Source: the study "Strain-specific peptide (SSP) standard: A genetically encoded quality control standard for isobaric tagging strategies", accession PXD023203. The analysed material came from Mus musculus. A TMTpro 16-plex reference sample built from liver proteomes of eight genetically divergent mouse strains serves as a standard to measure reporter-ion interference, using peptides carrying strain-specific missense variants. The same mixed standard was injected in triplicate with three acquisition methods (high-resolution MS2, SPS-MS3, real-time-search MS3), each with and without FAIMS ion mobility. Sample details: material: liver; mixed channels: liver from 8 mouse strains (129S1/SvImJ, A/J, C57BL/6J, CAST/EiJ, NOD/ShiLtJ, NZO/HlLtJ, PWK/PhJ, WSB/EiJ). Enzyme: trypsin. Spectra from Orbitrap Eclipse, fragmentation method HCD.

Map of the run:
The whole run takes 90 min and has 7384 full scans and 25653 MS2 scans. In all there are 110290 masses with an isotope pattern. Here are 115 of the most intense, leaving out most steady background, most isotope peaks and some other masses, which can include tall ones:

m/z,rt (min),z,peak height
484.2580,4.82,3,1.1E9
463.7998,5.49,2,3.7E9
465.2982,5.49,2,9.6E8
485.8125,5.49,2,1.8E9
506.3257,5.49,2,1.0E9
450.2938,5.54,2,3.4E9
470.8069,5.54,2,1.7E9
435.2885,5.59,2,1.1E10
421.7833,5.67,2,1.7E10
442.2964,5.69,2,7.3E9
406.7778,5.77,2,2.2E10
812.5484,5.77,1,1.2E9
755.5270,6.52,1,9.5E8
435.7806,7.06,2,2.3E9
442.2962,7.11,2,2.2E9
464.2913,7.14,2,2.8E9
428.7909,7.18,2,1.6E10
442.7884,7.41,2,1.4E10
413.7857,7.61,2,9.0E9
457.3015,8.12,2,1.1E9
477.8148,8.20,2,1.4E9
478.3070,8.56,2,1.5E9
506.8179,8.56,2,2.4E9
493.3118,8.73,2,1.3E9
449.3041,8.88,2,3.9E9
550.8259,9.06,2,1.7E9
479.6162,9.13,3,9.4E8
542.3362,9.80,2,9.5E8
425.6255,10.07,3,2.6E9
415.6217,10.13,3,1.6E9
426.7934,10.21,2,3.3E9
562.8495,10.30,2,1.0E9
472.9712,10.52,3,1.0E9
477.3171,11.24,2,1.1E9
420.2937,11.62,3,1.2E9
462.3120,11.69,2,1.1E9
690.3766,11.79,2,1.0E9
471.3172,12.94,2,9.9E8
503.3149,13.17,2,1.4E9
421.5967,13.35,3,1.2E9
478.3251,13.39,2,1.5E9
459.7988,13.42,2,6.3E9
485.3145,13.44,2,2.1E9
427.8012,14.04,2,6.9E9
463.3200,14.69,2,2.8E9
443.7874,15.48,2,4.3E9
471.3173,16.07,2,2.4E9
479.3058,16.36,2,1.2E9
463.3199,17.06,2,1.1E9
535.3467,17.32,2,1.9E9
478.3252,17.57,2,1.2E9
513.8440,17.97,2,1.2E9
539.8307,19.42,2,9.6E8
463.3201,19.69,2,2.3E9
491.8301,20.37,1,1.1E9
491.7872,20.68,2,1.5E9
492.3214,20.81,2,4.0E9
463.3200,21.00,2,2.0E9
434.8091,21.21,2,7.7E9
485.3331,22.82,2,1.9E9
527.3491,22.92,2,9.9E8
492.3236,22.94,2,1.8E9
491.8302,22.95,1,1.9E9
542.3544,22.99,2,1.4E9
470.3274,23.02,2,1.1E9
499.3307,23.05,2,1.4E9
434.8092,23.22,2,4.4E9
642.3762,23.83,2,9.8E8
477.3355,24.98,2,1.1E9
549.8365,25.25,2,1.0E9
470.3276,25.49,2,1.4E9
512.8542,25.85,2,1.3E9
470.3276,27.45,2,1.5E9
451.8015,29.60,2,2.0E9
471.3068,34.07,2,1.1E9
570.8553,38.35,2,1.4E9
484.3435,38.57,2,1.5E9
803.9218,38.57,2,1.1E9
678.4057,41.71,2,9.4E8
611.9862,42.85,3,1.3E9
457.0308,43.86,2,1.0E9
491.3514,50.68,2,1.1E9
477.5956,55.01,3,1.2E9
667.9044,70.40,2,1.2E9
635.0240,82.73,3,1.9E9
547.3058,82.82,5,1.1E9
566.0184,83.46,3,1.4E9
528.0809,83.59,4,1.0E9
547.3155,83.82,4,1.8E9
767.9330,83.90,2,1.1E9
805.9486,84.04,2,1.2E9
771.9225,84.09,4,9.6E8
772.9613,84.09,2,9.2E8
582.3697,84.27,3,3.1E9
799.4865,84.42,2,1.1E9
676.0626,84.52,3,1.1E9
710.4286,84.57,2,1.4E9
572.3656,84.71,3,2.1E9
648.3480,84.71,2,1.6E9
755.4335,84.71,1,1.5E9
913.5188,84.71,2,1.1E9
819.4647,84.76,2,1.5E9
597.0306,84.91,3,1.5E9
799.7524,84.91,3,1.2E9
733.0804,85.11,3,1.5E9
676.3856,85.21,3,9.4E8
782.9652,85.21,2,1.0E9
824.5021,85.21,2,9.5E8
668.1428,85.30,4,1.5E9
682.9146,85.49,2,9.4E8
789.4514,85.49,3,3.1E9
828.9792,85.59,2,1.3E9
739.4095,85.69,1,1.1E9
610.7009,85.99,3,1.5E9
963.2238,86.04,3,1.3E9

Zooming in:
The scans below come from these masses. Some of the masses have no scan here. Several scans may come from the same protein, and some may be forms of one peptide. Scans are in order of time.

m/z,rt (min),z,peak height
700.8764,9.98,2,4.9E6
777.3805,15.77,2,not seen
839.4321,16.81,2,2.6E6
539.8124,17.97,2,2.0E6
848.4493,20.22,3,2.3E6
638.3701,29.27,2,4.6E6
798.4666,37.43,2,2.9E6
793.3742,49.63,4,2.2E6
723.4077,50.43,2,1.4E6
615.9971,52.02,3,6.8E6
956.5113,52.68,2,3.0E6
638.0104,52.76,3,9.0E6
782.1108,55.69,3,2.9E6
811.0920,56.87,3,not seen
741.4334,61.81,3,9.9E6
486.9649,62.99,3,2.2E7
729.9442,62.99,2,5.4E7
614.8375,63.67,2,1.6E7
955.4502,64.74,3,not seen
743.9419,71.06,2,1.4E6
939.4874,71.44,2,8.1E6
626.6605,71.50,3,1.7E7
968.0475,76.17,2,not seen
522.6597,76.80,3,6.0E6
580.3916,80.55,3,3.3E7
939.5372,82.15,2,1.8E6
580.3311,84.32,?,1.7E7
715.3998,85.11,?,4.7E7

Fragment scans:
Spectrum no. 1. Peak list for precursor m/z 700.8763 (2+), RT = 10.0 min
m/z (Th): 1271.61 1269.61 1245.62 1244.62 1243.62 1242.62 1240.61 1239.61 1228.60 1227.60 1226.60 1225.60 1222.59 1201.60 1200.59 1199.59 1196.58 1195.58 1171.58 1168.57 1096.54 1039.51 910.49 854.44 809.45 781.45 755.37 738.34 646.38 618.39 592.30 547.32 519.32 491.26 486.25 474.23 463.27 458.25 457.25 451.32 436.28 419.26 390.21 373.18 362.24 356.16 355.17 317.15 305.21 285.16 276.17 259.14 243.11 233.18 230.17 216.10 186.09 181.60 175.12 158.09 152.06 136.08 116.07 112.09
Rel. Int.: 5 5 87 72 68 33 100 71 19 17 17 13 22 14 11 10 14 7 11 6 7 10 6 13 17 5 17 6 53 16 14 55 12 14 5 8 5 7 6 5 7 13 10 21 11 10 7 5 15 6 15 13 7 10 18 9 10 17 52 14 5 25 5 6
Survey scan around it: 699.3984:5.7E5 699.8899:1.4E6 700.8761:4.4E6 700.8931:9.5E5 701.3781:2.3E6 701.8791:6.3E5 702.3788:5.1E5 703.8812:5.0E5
Matched peaks: b3 (547.32), b4 (646.38), y1 (175.12), imm Y (136.08), y3-NH3 (373.18), b5 (809.45), y6 (755.37), a4 (618.39), intact tag (305.21), y2 (276.17), y4 (491.26), y5 (592.30), y1-NH3 (158.09), b2 (419.26), y2-NH3 (259.14), y7 (854.44), a3 (519.32), b1 (362.24), y3 (390.21), y9 (1039.51), y4-NH3 (474.23), b6 (910.49), int GQV (285.16), y6-NH3 (738.34), imm R-NH3 (112.09), a5 (781.45), int TTN (317.15)
Top hit: (+304.21)-GGQVYTTNTR, 99%

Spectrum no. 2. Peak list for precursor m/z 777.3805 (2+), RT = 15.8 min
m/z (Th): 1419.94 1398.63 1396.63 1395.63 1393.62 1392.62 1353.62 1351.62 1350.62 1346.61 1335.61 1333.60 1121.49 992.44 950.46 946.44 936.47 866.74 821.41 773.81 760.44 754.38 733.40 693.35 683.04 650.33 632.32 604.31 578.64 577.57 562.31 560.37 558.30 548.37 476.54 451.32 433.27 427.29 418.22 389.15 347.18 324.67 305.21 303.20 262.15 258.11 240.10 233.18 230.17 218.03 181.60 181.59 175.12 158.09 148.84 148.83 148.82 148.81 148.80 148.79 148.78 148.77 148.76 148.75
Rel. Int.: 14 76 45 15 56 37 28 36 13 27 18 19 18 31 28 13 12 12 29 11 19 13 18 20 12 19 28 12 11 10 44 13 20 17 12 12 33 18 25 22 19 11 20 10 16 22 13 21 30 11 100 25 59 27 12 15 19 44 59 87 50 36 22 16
Matched peaks: y1 (175.12), b2 (562.31), b1 (433.27), y8 (992.44), b4 (821.41), b5 (950.46), y1-NH3 (158.09), b3 (693.35), intact tag (305.21), y9 (1121.49), y2 (262.15), y5 (604.31)
Top hit: (+304.21)-QEMQEVQS(+27.99)SR, 80%; alternatively (+304.21)-QEMQEVQSS(+27.99)R, 5%

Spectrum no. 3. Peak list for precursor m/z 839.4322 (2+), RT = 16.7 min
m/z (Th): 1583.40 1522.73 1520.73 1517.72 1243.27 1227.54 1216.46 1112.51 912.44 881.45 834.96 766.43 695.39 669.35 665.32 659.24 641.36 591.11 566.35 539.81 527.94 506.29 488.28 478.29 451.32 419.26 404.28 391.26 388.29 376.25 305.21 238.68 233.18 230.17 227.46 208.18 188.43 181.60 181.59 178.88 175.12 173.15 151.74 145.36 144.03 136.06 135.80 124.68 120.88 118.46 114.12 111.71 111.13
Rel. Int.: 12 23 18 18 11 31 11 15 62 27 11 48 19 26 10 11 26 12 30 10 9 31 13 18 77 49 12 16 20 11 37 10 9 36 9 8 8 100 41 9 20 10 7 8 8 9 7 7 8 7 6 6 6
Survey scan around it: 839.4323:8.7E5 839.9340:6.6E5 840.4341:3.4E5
Matched peaks: y1 (451.32), b5 (912.44), b1 (419.26), y4 (766.43), intact tag (305.21), b2 (506.29), b8 (1227.54), y2 (566.35), y5 (881.45), a3 (641.36), b3 (669.35), y3 (695.39), a2 (478.29), a1 (391.26), b7 (1112.51), b2-H2O (488.28)
Top hit: (+304.21)-NSYQDAEDK(+304.21), 99%

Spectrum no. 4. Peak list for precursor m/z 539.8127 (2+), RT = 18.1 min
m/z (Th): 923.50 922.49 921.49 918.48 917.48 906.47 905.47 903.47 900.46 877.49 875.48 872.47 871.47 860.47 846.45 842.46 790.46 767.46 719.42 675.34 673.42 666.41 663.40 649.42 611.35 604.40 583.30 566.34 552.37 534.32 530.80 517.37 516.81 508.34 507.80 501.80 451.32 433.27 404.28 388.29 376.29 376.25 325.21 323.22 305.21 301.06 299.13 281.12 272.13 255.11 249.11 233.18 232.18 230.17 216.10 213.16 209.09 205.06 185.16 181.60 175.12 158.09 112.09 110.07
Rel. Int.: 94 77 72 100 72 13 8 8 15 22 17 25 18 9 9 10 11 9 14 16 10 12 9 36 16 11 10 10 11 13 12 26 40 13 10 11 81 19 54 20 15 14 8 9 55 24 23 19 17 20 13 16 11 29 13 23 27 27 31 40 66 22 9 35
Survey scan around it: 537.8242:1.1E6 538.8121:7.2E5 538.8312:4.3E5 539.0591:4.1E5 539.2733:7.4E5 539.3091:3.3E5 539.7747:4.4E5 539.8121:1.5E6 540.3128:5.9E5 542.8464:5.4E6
Matched peaks: y1 (175.12), intact tag (305.21), b1 (404.28), b2 (517.37), y1-NH3 (158.09), y2-NH3 (272.13), y6 (675.34), a1 (376.29), b4 (719.42), prec-H2O 2+ (530.80), b5 (790.46), b3 (604.40), imm R-NH3 (112.09)
Top hit: (+304.21)-VISS(+27.99)ANR, 80%

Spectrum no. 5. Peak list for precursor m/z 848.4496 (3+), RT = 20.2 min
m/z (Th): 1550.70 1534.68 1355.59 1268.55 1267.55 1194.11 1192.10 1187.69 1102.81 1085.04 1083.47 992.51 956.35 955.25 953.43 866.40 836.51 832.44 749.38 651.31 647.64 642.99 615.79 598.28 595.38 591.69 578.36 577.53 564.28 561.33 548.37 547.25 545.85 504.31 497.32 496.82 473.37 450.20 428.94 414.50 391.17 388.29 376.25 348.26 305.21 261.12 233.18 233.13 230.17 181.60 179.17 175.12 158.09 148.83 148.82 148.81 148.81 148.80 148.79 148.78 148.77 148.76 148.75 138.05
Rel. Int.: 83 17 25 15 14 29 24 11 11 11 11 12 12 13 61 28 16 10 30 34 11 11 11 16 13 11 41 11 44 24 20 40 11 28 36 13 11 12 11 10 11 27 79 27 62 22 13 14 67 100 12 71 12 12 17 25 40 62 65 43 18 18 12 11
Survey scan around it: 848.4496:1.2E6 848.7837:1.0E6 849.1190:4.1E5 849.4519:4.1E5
Matched peaks: y14 (1550.70), b1 (376.25), y1 (175.12), intact tag (305.21), y8 (953.43), y4 (564.28), y4-NH3 (547.25), b4 2+ (497.32), y5 (651.31), y7 (866.40), b2 (504.31), a1 (348.26), b3 (561.33), int PVSGQE (598.28), y11 iso1 (1268.55), y11 (1267.55), b6 2+ (595.38), y3-NH3 (450.20), y1-NH3 (158.09), b5 2+ (545.85)
Top hit: (+304.21)-AQGK(+304.21)PVSGQESSQSPYER, 99%

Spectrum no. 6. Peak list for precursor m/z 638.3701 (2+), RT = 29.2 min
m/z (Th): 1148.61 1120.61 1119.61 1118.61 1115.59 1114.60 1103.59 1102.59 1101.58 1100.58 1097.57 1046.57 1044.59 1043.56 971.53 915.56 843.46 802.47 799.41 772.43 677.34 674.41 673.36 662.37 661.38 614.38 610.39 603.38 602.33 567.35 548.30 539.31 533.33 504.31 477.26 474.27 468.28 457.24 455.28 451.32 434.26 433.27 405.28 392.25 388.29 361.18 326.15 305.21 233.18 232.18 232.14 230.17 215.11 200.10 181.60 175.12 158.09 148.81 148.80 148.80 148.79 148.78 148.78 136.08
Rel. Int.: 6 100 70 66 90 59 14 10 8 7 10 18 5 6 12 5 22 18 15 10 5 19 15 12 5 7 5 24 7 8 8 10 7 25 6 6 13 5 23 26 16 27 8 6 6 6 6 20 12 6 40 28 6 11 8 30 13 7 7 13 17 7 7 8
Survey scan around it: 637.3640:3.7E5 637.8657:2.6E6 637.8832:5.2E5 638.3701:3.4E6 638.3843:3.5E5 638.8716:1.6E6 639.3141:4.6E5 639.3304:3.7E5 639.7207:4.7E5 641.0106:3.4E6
Matched peaks: y2 (232.14), y1 (175.12), b1 (433.27), b2 (504.31), b3 (603.38), y8 (843.46), intact tag (305.21), b4 (674.41), b5 (802.47), y6 (673.36), y1-NH3 (158.09), y7 (772.43), a1 (405.28), y5 (602.33), y2-NH3 (215.11), y3 (361.18), y4 (474.27), y4-NH3 (457.24), b6 (915.56), b7 (1044.59)
Top hit: (+304.21)-QAVAQLEGR, 99%

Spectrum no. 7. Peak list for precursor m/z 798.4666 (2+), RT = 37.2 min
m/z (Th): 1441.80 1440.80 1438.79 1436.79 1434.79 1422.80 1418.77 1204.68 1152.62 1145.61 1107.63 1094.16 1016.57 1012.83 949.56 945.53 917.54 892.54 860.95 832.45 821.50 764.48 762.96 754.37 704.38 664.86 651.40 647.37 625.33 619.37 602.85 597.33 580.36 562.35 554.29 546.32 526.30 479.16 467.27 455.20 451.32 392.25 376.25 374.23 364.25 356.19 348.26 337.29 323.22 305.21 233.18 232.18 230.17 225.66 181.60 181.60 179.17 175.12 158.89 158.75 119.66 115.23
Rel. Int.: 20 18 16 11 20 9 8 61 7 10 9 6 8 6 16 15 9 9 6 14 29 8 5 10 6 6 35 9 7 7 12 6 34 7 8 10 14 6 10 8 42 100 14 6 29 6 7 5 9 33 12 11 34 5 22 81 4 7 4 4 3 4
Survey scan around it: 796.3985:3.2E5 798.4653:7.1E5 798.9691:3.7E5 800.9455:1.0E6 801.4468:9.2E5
Matched peaks: b1 (392.25), y10 (1204.68), y1 (451.32), y3 (651.40), y2 (580.36), intact tag (305.21), a1 (364.25), y5 (821.50), y7 (949.56), b8 (945.53), b7 (832.45), y10 2+ (602.85), b10 (1145.61), b3 (546.32), y9 (1107.63), a8 (917.54), y6 (892.54), b4 (647.37), y4 (764.48), b9 (1016.57), a4 (619.37), y2-H2O (562.35), b5 (704.38)
Top hit: (+304.21)-SPGTGAGLAEK(+304.21), 99%

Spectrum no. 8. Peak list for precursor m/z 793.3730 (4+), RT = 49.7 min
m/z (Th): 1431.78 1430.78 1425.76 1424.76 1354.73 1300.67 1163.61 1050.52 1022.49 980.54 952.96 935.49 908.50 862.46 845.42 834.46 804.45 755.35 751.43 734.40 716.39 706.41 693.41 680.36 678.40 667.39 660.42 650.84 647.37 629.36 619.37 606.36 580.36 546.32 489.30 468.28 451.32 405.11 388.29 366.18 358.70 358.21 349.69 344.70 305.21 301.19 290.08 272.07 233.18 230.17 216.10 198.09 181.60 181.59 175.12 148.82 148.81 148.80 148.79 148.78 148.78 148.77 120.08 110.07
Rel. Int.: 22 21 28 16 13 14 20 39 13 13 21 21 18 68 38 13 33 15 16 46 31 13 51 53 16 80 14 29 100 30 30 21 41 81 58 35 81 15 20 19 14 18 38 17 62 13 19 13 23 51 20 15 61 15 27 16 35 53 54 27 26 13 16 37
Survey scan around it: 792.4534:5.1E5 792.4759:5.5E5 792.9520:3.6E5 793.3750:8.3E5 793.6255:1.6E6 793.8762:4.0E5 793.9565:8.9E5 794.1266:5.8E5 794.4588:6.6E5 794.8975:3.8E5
Matched peaks: b4 (647.37), b3 (546.32), y1 (451.32), y3 (667.39), b6 (862.46), intact tag (305.21), b2 (489.30), b5 (734.40), y2 (580.36), y6 (1050.52), y12 2+ (845.42), imm H (110.07), y4 (804.45), b5-H2O (716.39), b4-H2O (629.36), a4 (619.37), y8 2+ (650.84), y5 (935.49), y15 2+ (952.96), y7 (1163.61), int SQ (216.10), int HLD (366.18), int C(+57.02)E (290.08), imm F (120.08), int C(+57.02)ED (405.11), int SQ-H2O (198.09), y8 (1300.67), a6 (834.46), int C(+57.02)E-H2O (272.07), b7 (1022.49), a5 (706.41)
Top hit: (+304.21)-PSGTSQC(+57.02)EDGSAGGFQHLDMHSEK(+304.21), 99%

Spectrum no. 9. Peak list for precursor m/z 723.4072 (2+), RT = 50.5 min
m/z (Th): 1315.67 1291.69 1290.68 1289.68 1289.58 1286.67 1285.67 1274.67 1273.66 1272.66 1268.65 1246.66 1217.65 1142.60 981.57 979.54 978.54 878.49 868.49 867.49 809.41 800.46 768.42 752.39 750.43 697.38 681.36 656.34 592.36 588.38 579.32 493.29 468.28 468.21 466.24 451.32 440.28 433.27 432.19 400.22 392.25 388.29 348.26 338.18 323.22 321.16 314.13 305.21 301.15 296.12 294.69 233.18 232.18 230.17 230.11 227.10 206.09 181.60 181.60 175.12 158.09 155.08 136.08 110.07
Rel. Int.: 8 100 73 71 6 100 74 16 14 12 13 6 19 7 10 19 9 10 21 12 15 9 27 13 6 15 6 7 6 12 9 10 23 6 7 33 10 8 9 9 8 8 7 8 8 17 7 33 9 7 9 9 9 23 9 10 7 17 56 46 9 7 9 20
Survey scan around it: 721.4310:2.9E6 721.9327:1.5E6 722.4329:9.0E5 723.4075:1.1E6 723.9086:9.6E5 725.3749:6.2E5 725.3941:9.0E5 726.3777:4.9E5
Matched peaks: y1 (175.12), intact tag (305.21), b4 (768.42), b1 (468.28), y2-NH3 (321.16), b3 (697.38), b5 (867.49), a1 (440.28), imm Y (136.08), y1-NH3 (158.09), y8 (978.54), y4 (579.32), y2 (338.18), y3 (466.24)
Top hit: (+304.21)-YTQAVIQYR, 99%

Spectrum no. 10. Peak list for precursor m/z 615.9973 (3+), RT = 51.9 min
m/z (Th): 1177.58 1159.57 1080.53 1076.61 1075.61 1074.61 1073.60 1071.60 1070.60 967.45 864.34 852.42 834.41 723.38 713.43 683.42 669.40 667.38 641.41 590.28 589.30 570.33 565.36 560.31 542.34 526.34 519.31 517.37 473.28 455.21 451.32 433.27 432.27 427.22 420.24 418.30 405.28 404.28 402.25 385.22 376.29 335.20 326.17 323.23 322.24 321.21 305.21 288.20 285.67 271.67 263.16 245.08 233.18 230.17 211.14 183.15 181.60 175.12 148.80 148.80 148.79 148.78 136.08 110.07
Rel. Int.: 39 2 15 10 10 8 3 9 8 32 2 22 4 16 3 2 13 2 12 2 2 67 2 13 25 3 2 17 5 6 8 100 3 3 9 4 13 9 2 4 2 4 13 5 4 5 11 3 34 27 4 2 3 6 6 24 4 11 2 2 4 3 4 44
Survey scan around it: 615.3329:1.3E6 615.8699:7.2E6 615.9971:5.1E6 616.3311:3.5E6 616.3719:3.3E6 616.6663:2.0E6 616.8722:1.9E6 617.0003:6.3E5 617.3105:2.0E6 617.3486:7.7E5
Matched peaks: b1 (433.27), b2 (570.33), imm H (110.07), y10 (1177.58), b2 2+ (285.67), y8 (967.45), a2 (542.34), int PL-CO (183.15), y7 (852.42), y6 (723.38), y9 (1080.53), b3 (669.40), a1 (405.28), y5 (560.31), int PLD (326.17), a3 (641.41), intact tag (305.21), y1 (175.12), int PL (211.14), int PLDE (455.21), y4 (473.28), b3 2+ (335.20), y3-NH3 (385.22), imm Y (136.08), y7-H2O (834.41), y2 (288.20), y10 2+ (589.30), int DE (245.08), y10-H2O (1159.57), y3 (402.25)
Top hit: (+304.21)-QHVPLDEYSANLR, 99%

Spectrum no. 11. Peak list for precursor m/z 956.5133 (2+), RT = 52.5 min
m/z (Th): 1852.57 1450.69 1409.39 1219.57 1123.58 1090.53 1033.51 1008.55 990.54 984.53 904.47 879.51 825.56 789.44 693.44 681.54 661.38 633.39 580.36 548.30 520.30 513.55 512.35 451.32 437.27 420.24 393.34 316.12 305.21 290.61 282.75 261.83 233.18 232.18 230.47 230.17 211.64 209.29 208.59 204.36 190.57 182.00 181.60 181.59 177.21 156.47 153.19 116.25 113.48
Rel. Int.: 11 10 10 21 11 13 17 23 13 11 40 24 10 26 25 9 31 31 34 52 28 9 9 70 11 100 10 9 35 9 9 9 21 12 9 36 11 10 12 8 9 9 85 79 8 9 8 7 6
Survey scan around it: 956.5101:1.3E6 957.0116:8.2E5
Matched peaks: b1 (420.24), y1 (451.32), b2 (548.30), b5 (904.47), intact tag (305.21), y2 (580.36), a3 (633.39), b3 (661.38), a2 (520.30), b4 (789.44), y3 (693.44), y5 (879.51), y6 (1008.55), b8 (1219.57), b6 (1033.51), y6-H2O (990.54), b7 (1090.53), y7 (1123.58)
Top hit: (+304.21)-DQLQDEGELEK(+304.21), 99%

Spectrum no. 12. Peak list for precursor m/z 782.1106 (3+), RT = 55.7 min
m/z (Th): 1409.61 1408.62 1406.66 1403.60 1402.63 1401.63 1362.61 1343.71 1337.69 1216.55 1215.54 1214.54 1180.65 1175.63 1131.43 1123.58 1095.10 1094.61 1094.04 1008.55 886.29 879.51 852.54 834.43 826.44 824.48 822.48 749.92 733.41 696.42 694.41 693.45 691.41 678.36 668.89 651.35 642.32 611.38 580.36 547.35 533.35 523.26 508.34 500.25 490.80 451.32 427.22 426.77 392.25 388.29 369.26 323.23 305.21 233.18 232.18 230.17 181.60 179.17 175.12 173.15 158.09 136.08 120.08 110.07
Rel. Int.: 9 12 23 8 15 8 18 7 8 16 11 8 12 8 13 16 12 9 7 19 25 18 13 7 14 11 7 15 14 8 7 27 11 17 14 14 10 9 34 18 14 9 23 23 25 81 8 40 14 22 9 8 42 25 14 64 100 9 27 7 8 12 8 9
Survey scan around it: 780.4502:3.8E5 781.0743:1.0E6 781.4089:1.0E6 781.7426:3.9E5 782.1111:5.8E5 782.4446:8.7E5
Compared with scan 11, this peptide measures about 432.30 Da heavier. Recurring here: that scan's y1, y2, y3, y5, y6 and y7. Moved by the same mass: that scan's b1 to 852.54 (b2 here).
Matched peaks: y1 (451.32), intact tag (305.21), b2 2+ (426.77), y2 (580.36), y3 (693.45), b3 2+ (490.80), y6 (1008.55), y5 (879.51), b4 2+ (547.35), y7 (1123.58), b6 2+ (668.89), b7 2+ (733.41), b9 2+ (826.44), b2 (852.54), b5 2+ (611.38), b1 2+ (369.26), y4 (822.48)
Top hit: (+304.21)-K(+304.21)DQLQDEGELEK(+304.21), 99%

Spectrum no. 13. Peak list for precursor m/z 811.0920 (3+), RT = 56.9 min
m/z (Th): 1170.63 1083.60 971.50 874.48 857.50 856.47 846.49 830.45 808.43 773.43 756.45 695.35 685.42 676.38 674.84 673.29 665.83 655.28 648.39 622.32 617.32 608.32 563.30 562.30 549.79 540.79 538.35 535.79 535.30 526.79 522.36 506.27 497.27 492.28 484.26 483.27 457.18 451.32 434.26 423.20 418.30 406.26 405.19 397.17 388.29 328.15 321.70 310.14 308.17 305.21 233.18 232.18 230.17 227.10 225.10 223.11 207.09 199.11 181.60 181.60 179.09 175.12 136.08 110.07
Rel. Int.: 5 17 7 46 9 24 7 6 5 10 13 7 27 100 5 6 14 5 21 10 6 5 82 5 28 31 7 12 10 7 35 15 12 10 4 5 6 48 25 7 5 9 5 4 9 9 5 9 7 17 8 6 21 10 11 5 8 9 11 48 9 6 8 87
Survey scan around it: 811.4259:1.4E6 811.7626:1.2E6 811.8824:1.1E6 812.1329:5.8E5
Matched peaks: b3 (676.38), imm H (110.07), b2 (563.30), y1 (451.32), b5 (874.48), y2 (522.36), b7-H2O 2+ (540.79), b7 2+ (549.79), y3 (685.42), b1 (434.26), b5-H2O (856.47), a3 (648.39), intact tag (305.21), y7 (1083.60), b6 2+ (506.27), b9-H2O 2+ (665.83), y4 (756.45), b6-H2O 2+ (497.27), int HS (225.10), b4 (773.43), b8-H2O 2+ (622.32), int PE (227.10), a2 (535.30), y5 (857.50), a1 (406.26), int PET-H2O (310.14), int PET (328.15), int PT (199.11), int HS-H2O (207.09), imm Y (136.08), int PTHS (423.20), a5 (846.49), int PTHSYS (673.29), y8 (1170.63), b9 2+ (674.84)
Top hit: (+304.21)-EEIPTHSYSPETAYAK(+304.21), 99%
Looks chimeric with: (+304.21)-ESSSIYISK(+304.21) [z=2] - y2 (538.35), b3 (608.32), b4 (695.35), b5 (808.43), b6 (971.50)

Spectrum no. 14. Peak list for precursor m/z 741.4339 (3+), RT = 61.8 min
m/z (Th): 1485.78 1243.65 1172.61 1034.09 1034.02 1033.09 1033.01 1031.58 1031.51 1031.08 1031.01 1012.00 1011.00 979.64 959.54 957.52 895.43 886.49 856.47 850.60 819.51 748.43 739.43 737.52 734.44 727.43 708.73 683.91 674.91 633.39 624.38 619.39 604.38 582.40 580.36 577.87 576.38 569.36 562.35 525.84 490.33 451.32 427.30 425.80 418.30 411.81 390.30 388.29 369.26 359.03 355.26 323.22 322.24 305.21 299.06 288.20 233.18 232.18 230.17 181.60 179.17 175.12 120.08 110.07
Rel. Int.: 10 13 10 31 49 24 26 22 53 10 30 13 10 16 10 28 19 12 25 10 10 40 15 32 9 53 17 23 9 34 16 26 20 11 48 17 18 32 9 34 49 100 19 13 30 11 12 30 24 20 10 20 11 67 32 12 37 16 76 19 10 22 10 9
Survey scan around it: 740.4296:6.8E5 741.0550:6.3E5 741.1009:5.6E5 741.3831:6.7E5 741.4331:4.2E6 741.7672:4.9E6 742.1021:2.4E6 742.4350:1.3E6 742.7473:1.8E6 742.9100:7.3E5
Matched peaks: y1 (451.32), intact tag (305.21), y3 (727.43), b3 2+ (490.33), y2 (580.36), b8 2+ (748.43), b4 2+ (525.84), b6 2+ (633.39), b1 (737.52), b5 2+ (569.36), y5 (957.52), y4 (856.47), b1 2+ (369.26), b7 2+ (683.91), b3 (979.64), b6-H2O 2+ (624.38), b8-H2O 2+ (739.43), b2 2+ (425.80), y8 (1243.65), b10 2+ (886.49), imm F (120.08), y10 (1485.78), b2 (850.60), y7 (1172.61), b7-H2O 2+ (674.91), y2-H2O (562.35)
Top hit: (+304.21)-K(+304.21)IEASQTEFEK(+304.21), 99%

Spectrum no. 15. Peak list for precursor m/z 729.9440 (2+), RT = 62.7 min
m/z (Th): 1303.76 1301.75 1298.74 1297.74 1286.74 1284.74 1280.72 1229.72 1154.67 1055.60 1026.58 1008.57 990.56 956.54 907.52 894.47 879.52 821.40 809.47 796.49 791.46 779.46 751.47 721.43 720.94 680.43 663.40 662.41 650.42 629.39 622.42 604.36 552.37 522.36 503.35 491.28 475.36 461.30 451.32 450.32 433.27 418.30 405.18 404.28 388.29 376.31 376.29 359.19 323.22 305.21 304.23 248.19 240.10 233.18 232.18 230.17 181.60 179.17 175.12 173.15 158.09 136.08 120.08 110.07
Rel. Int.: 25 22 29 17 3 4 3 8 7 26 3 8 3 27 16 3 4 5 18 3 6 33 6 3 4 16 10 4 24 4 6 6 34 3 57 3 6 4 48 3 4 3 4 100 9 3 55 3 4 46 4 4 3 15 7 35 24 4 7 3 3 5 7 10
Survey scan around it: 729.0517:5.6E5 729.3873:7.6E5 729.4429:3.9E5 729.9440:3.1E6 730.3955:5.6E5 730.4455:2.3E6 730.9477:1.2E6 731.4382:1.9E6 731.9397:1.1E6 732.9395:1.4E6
Matched peaks: b1 (404.28), b2 (503.35), a1 (376.29), y1 (451.32), intact tag (305.21), y2 (552.37), b4 (779.46), y5 (956.54), y6 (1055.60), b3 (650.42), y4 (809.47), y3 (680.43), b5 (907.52), y3-NH3 (663.40), b6 (1008.57), imm F (120.08), a2 (475.36), a4 (751.47), y4-H2O (791.46), a3 (622.42), y3-H2O (662.41), a5 (879.52), int FEQ (405.18), prec-H2O 2+ (720.94), b6-H2O (990.56), prec-NH3 2+ (721.43)
Top hit: (+304.21)-VVFEQTK(+304.21), 99%

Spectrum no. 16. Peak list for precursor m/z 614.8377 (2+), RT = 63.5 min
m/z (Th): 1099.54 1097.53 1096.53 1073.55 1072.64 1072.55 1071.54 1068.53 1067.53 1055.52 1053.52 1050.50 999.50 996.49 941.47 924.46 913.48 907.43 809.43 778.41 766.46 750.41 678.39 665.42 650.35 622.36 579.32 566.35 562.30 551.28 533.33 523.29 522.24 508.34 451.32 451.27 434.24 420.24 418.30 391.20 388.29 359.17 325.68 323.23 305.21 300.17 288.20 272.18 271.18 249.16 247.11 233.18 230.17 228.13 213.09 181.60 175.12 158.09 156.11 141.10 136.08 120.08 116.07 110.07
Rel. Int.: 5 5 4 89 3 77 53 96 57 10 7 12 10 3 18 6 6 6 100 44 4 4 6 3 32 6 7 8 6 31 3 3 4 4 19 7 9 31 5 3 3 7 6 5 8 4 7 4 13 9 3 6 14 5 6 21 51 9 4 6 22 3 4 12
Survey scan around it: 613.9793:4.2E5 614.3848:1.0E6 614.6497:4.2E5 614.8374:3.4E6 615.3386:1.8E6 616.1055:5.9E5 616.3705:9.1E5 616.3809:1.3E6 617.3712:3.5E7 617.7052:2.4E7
Matched peaks: y6 (809.43), y1 (175.12), b4 (778.41), b3 (650.35), b2 (551.28), b1 (420.24), imm Y (136.08), b5 (941.47), y2-NH3 (271.18), y1-NH3 (158.09), y3-NH3 (434.24), intact tag (305.21), y4 (579.32), y2 (288.20), y3 (451.27), int MVQ (359.17), a3 (622.36), y5 (678.39), y4-NH3 (562.30), a5 (913.48), int MVQY (522.24), a4 (750.41), int VQY (391.20), a2 (523.29)
Top hit: (+304.21)-DMVQYLR, 99%

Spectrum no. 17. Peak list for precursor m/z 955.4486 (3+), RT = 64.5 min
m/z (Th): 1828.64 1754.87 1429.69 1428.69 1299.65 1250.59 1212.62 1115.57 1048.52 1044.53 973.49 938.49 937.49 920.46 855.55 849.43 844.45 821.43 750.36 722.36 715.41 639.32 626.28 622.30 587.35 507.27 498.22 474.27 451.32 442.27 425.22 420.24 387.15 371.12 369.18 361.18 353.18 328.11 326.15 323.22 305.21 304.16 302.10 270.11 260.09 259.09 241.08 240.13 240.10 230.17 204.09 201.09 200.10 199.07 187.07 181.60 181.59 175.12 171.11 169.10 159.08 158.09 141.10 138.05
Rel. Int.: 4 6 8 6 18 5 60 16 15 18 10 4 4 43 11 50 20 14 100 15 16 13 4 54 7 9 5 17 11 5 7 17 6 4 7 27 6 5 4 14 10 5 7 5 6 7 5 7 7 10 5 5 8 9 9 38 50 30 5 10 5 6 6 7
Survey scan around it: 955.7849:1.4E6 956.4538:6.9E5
Matched peaks: b4 (750.36), y11 (1212.62), b3 (622.30), b5 (849.43), b6 (920.46), y1 (175.12), y3 (361.18), y7 (844.45), y9 (1044.53), y12 (1299.65), y4 (474.27), b1 (420.24), y6 (715.41), y10 (1115.57), a4 (722.36), b7 (1048.52), a5 (821.43), y8 (973.49), intact tag (305.21), int PA (169.10), int GE (187.07), b2 (507.27), y13 iso1 (1429.69), int AQ (200.10), y5 (587.35), int PAAE (369.18), int DGE (302.10), int EE (259.09), int PAA (240.13), y13 (1428.69), int PA-CO (141.10), y1-NH3 (158.09), int SDG (260.09), int EEQ (387.15), b9 (1250.59), y2 (304.16), int AE (201.09), int EE-H2O (241.08), int GE-CO (159.08), int VA (171.11), int PAAEE (498.22), int PAAEEQ (626.28)
Top hit: (+304.21)-DSDQVAQSDGEESPAAEEQLLGER, 99%

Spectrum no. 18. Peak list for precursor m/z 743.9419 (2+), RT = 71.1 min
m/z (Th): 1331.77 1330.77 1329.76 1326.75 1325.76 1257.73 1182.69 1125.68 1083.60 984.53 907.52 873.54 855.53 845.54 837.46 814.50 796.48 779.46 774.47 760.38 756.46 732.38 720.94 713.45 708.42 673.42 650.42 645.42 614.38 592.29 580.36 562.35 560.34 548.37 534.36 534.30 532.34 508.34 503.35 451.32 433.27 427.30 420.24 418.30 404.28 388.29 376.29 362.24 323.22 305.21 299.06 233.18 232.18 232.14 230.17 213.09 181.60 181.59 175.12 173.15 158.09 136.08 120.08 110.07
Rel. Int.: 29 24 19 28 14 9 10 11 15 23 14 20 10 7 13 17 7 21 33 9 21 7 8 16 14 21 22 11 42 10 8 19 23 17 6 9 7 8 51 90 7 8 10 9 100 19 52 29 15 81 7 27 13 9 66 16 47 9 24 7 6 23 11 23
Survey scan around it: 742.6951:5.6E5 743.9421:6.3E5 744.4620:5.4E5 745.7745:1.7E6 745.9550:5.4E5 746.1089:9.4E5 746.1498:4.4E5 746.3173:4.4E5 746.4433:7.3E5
Compared with scan 15, the neutral mass is about 28.00 Da heavier. Shared peaks include scan 15's b1, b2, b3, b4, b5 and y1. Moved by the same mass: scan 15's y2 to 580.36, y3 to 708.42, y4 to 837.46, y5 to 984.53, y6 to 1083.60.
Matched peaks: b1 (404.28), y1 (451.32), intact tag (305.21), a1 (376.29), b2 (503.35), y5 (984.53), b3 (650.42), b4 (779.46), y2-H2O (562.35), y6 (1083.60), b5 (907.52), y3 (708.42), y4 (837.46), imm F (120.08), y2 (580.36)
Top hit: (+304.21)-VVFEQT(+27.99)K(+304.21), 90%

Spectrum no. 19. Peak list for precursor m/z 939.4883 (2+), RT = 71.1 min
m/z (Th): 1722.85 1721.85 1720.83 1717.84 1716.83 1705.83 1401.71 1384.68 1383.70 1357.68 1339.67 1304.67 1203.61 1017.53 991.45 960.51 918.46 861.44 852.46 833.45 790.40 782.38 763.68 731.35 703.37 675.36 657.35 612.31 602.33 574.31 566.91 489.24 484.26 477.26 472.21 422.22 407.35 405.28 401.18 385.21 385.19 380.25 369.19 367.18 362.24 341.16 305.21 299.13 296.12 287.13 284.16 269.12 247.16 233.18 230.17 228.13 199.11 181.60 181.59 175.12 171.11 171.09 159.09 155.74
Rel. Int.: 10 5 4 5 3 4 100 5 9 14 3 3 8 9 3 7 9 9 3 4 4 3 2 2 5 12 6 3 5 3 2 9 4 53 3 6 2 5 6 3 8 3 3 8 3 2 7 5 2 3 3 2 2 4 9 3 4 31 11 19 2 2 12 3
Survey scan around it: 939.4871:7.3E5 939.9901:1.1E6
Matched peaks: y12 (1401.71), b2 (477.26), y1 (175.12), b4 (675.36), imm W (159.09), y8 (918.46), b5 (861.44), y9 (1017.53), y4 (489.24), y12-H2O (1383.70), y10 (1203.61), int PTW (385.19), int PTW-H2O (367.18), b6 (960.51), intact tag (305.21), y3-NH3 (401.18), b4-H2O (657.35), y5 (602.33), y12-NH3 (1384.68), y6 (703.37), y7 (790.40), a5 (833.45), int PTWV (484.26), int PT (199.11), b1 (362.24), y2-NH3 (287.13), int PTWVQ (612.31), y4-NH3 (472.21), y11 (1304.67), b3 (574.31), int VQ (228.13), int PT-CO (171.11)
Top hit: (+304.21)-GDPTWVQSTIANER, 99%

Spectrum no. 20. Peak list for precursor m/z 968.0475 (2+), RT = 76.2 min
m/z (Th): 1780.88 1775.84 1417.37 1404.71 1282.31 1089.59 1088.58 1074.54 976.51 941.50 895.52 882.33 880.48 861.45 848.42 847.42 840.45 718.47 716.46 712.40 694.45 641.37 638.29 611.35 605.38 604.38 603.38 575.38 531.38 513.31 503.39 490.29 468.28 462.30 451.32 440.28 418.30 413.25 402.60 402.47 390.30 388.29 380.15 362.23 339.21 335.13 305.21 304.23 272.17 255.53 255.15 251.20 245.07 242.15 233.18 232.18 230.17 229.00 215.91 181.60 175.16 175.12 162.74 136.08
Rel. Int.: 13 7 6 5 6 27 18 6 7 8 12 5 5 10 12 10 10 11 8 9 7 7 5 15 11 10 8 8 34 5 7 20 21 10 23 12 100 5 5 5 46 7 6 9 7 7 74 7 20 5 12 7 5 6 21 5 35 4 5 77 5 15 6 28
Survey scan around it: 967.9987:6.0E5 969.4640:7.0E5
Matched peaks: b1 (418.30), intact tag (305.21), a1 (390.30), b2 (531.38), imm Y (136.08), y1 (451.32), y2 (611.35), b6 (895.52), y5 (840.45), y3 (712.40), y6 (941.50), b3 (694.45), a2 (503.39), y11 (1404.71)
Top hit: (+304.21)-IIYGGSVTGATC(+57.02)K(+304.21), 99%

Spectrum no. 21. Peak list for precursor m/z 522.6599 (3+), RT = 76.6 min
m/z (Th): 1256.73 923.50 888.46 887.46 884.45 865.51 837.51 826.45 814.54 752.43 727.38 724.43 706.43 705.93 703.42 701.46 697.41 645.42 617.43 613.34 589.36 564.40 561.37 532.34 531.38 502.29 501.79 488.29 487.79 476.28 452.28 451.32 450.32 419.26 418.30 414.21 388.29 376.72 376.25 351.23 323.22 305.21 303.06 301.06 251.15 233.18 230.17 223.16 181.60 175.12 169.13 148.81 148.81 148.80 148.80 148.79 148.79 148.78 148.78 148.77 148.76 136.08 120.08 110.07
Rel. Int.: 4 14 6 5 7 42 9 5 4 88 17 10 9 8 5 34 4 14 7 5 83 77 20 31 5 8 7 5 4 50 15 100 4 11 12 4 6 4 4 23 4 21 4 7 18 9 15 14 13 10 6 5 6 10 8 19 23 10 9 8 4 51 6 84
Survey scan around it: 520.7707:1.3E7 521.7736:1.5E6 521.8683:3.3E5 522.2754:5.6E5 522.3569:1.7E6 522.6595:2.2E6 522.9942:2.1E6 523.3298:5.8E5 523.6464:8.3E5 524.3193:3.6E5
Matched peaks: y1 (451.32), b4 (752.43), imm H (110.07), b3 (589.36), y2 (564.40), imm Y (136.08), b2 (476.28), b5 (865.51), y3 (701.46), y3 2+ (351.23), intact tag (305.21), a3 (561.37), int LH (251.15), int LH-CO (223.16), b1 (419.26), a4 (724.43), a5 (837.51), b6 2+ iso1 (502.29), b6 2+ (501.79), y4 (814.54), int YLH (414.21)
Top hit: (+304.21)-NGIYLHLK(+304.21), 99%

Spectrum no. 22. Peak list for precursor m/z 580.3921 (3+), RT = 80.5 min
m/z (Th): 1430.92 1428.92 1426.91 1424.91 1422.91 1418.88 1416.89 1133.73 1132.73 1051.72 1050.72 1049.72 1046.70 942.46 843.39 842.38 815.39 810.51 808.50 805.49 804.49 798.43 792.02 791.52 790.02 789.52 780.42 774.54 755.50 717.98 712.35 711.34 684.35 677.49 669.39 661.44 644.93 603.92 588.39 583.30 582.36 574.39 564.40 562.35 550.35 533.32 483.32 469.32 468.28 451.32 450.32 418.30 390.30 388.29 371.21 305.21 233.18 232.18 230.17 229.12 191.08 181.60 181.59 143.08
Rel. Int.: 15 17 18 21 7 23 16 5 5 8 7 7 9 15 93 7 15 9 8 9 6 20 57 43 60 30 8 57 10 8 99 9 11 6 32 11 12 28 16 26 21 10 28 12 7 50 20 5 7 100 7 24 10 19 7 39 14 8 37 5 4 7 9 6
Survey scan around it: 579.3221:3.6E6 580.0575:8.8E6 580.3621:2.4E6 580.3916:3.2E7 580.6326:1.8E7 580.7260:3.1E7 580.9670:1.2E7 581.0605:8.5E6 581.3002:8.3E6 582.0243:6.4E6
Matched peaks: y1 (451.32), y4 (774.54), b2 (533.32), intact tag (305.21), y5 2+ (603.92), y2 (564.40), b1 (418.30), b3 2+ (483.32), b5 2+ (588.39), b6 2+ (644.93), y6 2+ (661.44), a1 (390.30), prec-H2O 3+ (574.39), y3 (677.49)
Top hit: (+304.21)-IDK(+304.21)PILK(+304.21), 99%

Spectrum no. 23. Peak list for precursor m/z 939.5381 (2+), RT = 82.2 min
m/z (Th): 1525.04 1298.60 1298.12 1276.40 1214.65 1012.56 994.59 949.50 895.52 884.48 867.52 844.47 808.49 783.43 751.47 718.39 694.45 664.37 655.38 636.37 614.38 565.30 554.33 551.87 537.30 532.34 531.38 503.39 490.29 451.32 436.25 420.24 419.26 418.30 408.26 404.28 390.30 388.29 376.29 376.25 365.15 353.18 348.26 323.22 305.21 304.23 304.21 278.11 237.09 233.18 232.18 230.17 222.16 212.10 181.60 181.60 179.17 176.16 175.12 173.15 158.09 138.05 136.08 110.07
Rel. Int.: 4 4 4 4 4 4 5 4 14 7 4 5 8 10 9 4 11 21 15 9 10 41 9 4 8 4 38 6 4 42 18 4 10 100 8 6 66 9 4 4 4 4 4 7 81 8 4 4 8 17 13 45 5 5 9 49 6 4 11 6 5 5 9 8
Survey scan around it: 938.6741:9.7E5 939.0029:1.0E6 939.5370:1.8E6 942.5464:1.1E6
Against scan 20, the neutral mass is about 57.02 Da lighter. The peaks in common include that scan's b1, b2, b3, b6 and y1. Shifted by that mass: scan 20's y2 to 554.33, y3 to 655.38, y5 to 783.43, y6 to 884.48.
Matched peaks: b1 (418.30), intact tag (305.21), a1 (390.30), y1 (451.32), b2 (531.38), y3 (655.38), b6 (895.52), b3 (694.45), y5 (783.43), y2 (554.33), b4 (751.47), imm Y (136.08), b5 (808.49), y2-NH3 (537.30), y6 (884.48), a2 (503.39), b7 (994.59), a6 (867.52), int YGGS (365.15), int YGG (278.11)
Top hit: (+304.21)-IIYGGSVTGATCK(+304.21), 99%

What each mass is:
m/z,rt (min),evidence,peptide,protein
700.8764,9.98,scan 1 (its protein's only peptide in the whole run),(+304.21)-GGQVYTTNTR,Sec24d (rests on one peptide)
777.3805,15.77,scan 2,(+304.21)-QEMQEVQS(+27.99)SR (site uncertain),Hnrnpa2b1
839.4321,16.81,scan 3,(+304.21)-NSYQDAEDK(+304.21),Cald1
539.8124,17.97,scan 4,(+304.21)-VISS(+27.99)ANR (uncertain),"Rpl8, if the peptide is right"
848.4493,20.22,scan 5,(+304.21)-AQGK(+304.21)PVSGQESSQSPYER,Sec31a
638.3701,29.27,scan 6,(+304.21)-QAVAQLEGR,Scly
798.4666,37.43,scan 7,(+304.21)-SPGTGAGLAEK(+304.21),Gjb1
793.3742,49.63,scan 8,(+304.21)-PSGTSQC(+57.02)EDGSAGGFQHLDMHSEK(+304.21),Cbs
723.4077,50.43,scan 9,(+304.21)-YTQAVIQYR,Fkbp5
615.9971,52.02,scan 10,(+304.21)-QHVPLDEYSANLR,Iah1
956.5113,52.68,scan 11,(+304.21)-DQLQDEGELEK(+304.21),Cyp4a10
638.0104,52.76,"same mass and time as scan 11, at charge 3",(+304.21)-DQLQDEGELEK(+304.21),Cyp4a10
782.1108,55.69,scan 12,(+304.21)-K(+304.21)DQLQDEGELEK(+304.21),Cyp4a10
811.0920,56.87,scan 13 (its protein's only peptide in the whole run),(+304.21)-EEIPTHSYSPETAYAK(+304.21),Tmem135 (rests on one peptide)
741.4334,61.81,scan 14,(+304.21)-K(+304.21)IEASQTEFEK(+304.21),Sec31a
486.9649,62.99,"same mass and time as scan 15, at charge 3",(+304.21)-VVFEQTK(+304.21),Tpi1
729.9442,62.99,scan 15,(+304.21)-VVFEQTK(+304.21),Tpi1
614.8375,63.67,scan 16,(+304.21)-DMVQYLR,Iah1
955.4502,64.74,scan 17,(+304.21)-DSDQVAQSDGEESPAAEEQLLGER,Sec31a
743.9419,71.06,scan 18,(+304.21)-VVFEQT(+27.99)K(+304.21),Tpi1
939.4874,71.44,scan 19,(+304.21)-GDPTWVQSTIANER,Sult2a8
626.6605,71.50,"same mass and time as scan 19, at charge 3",(+304.21)-GDPTWVQSTIANER,Sult2a8
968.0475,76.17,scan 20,(+304.21)-IIYGGSVTGATC(+57.02)K(+304.21),Tpi1
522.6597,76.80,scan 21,(+304.21)-NGIYLHLK(+304.21),Cyp4a10
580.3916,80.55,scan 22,(+304.21)-IDK(+304.21)PILK(+304.21),Rpl8
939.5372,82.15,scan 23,(+304.21)-IIYGGSVTGATCK(+304.21),Tpi1
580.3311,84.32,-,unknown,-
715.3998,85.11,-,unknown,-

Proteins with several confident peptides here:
- Scans 5, 14 and 17: 3 peptides of Protein transport protein Sec31A (Sec31a, Q3UPL0). These scans cover residues 460-470, 519-542 and 788-805 of its 1230 residues.
- Scans 10 and 16: 2 peptides of Isoamyl acetate-hydrolyzing esterase 1 homolog (Iah1, Q9DB29). These scans cover residues 100-119 of its 249 residues.
- Scans 11, 12 and 21: 3 peptides of Cytochrome P450 4A10 (Cyp4a10, O88833). These scans cover residues 270-281 and 499-506 of its 509 residues.
- Scans 15, 18, 20 and 23: 2 peptides of Triosephosphate isomerase (Tpi1, P17751). These scans cover residues 143-149 and 207-219 of its 249 residues.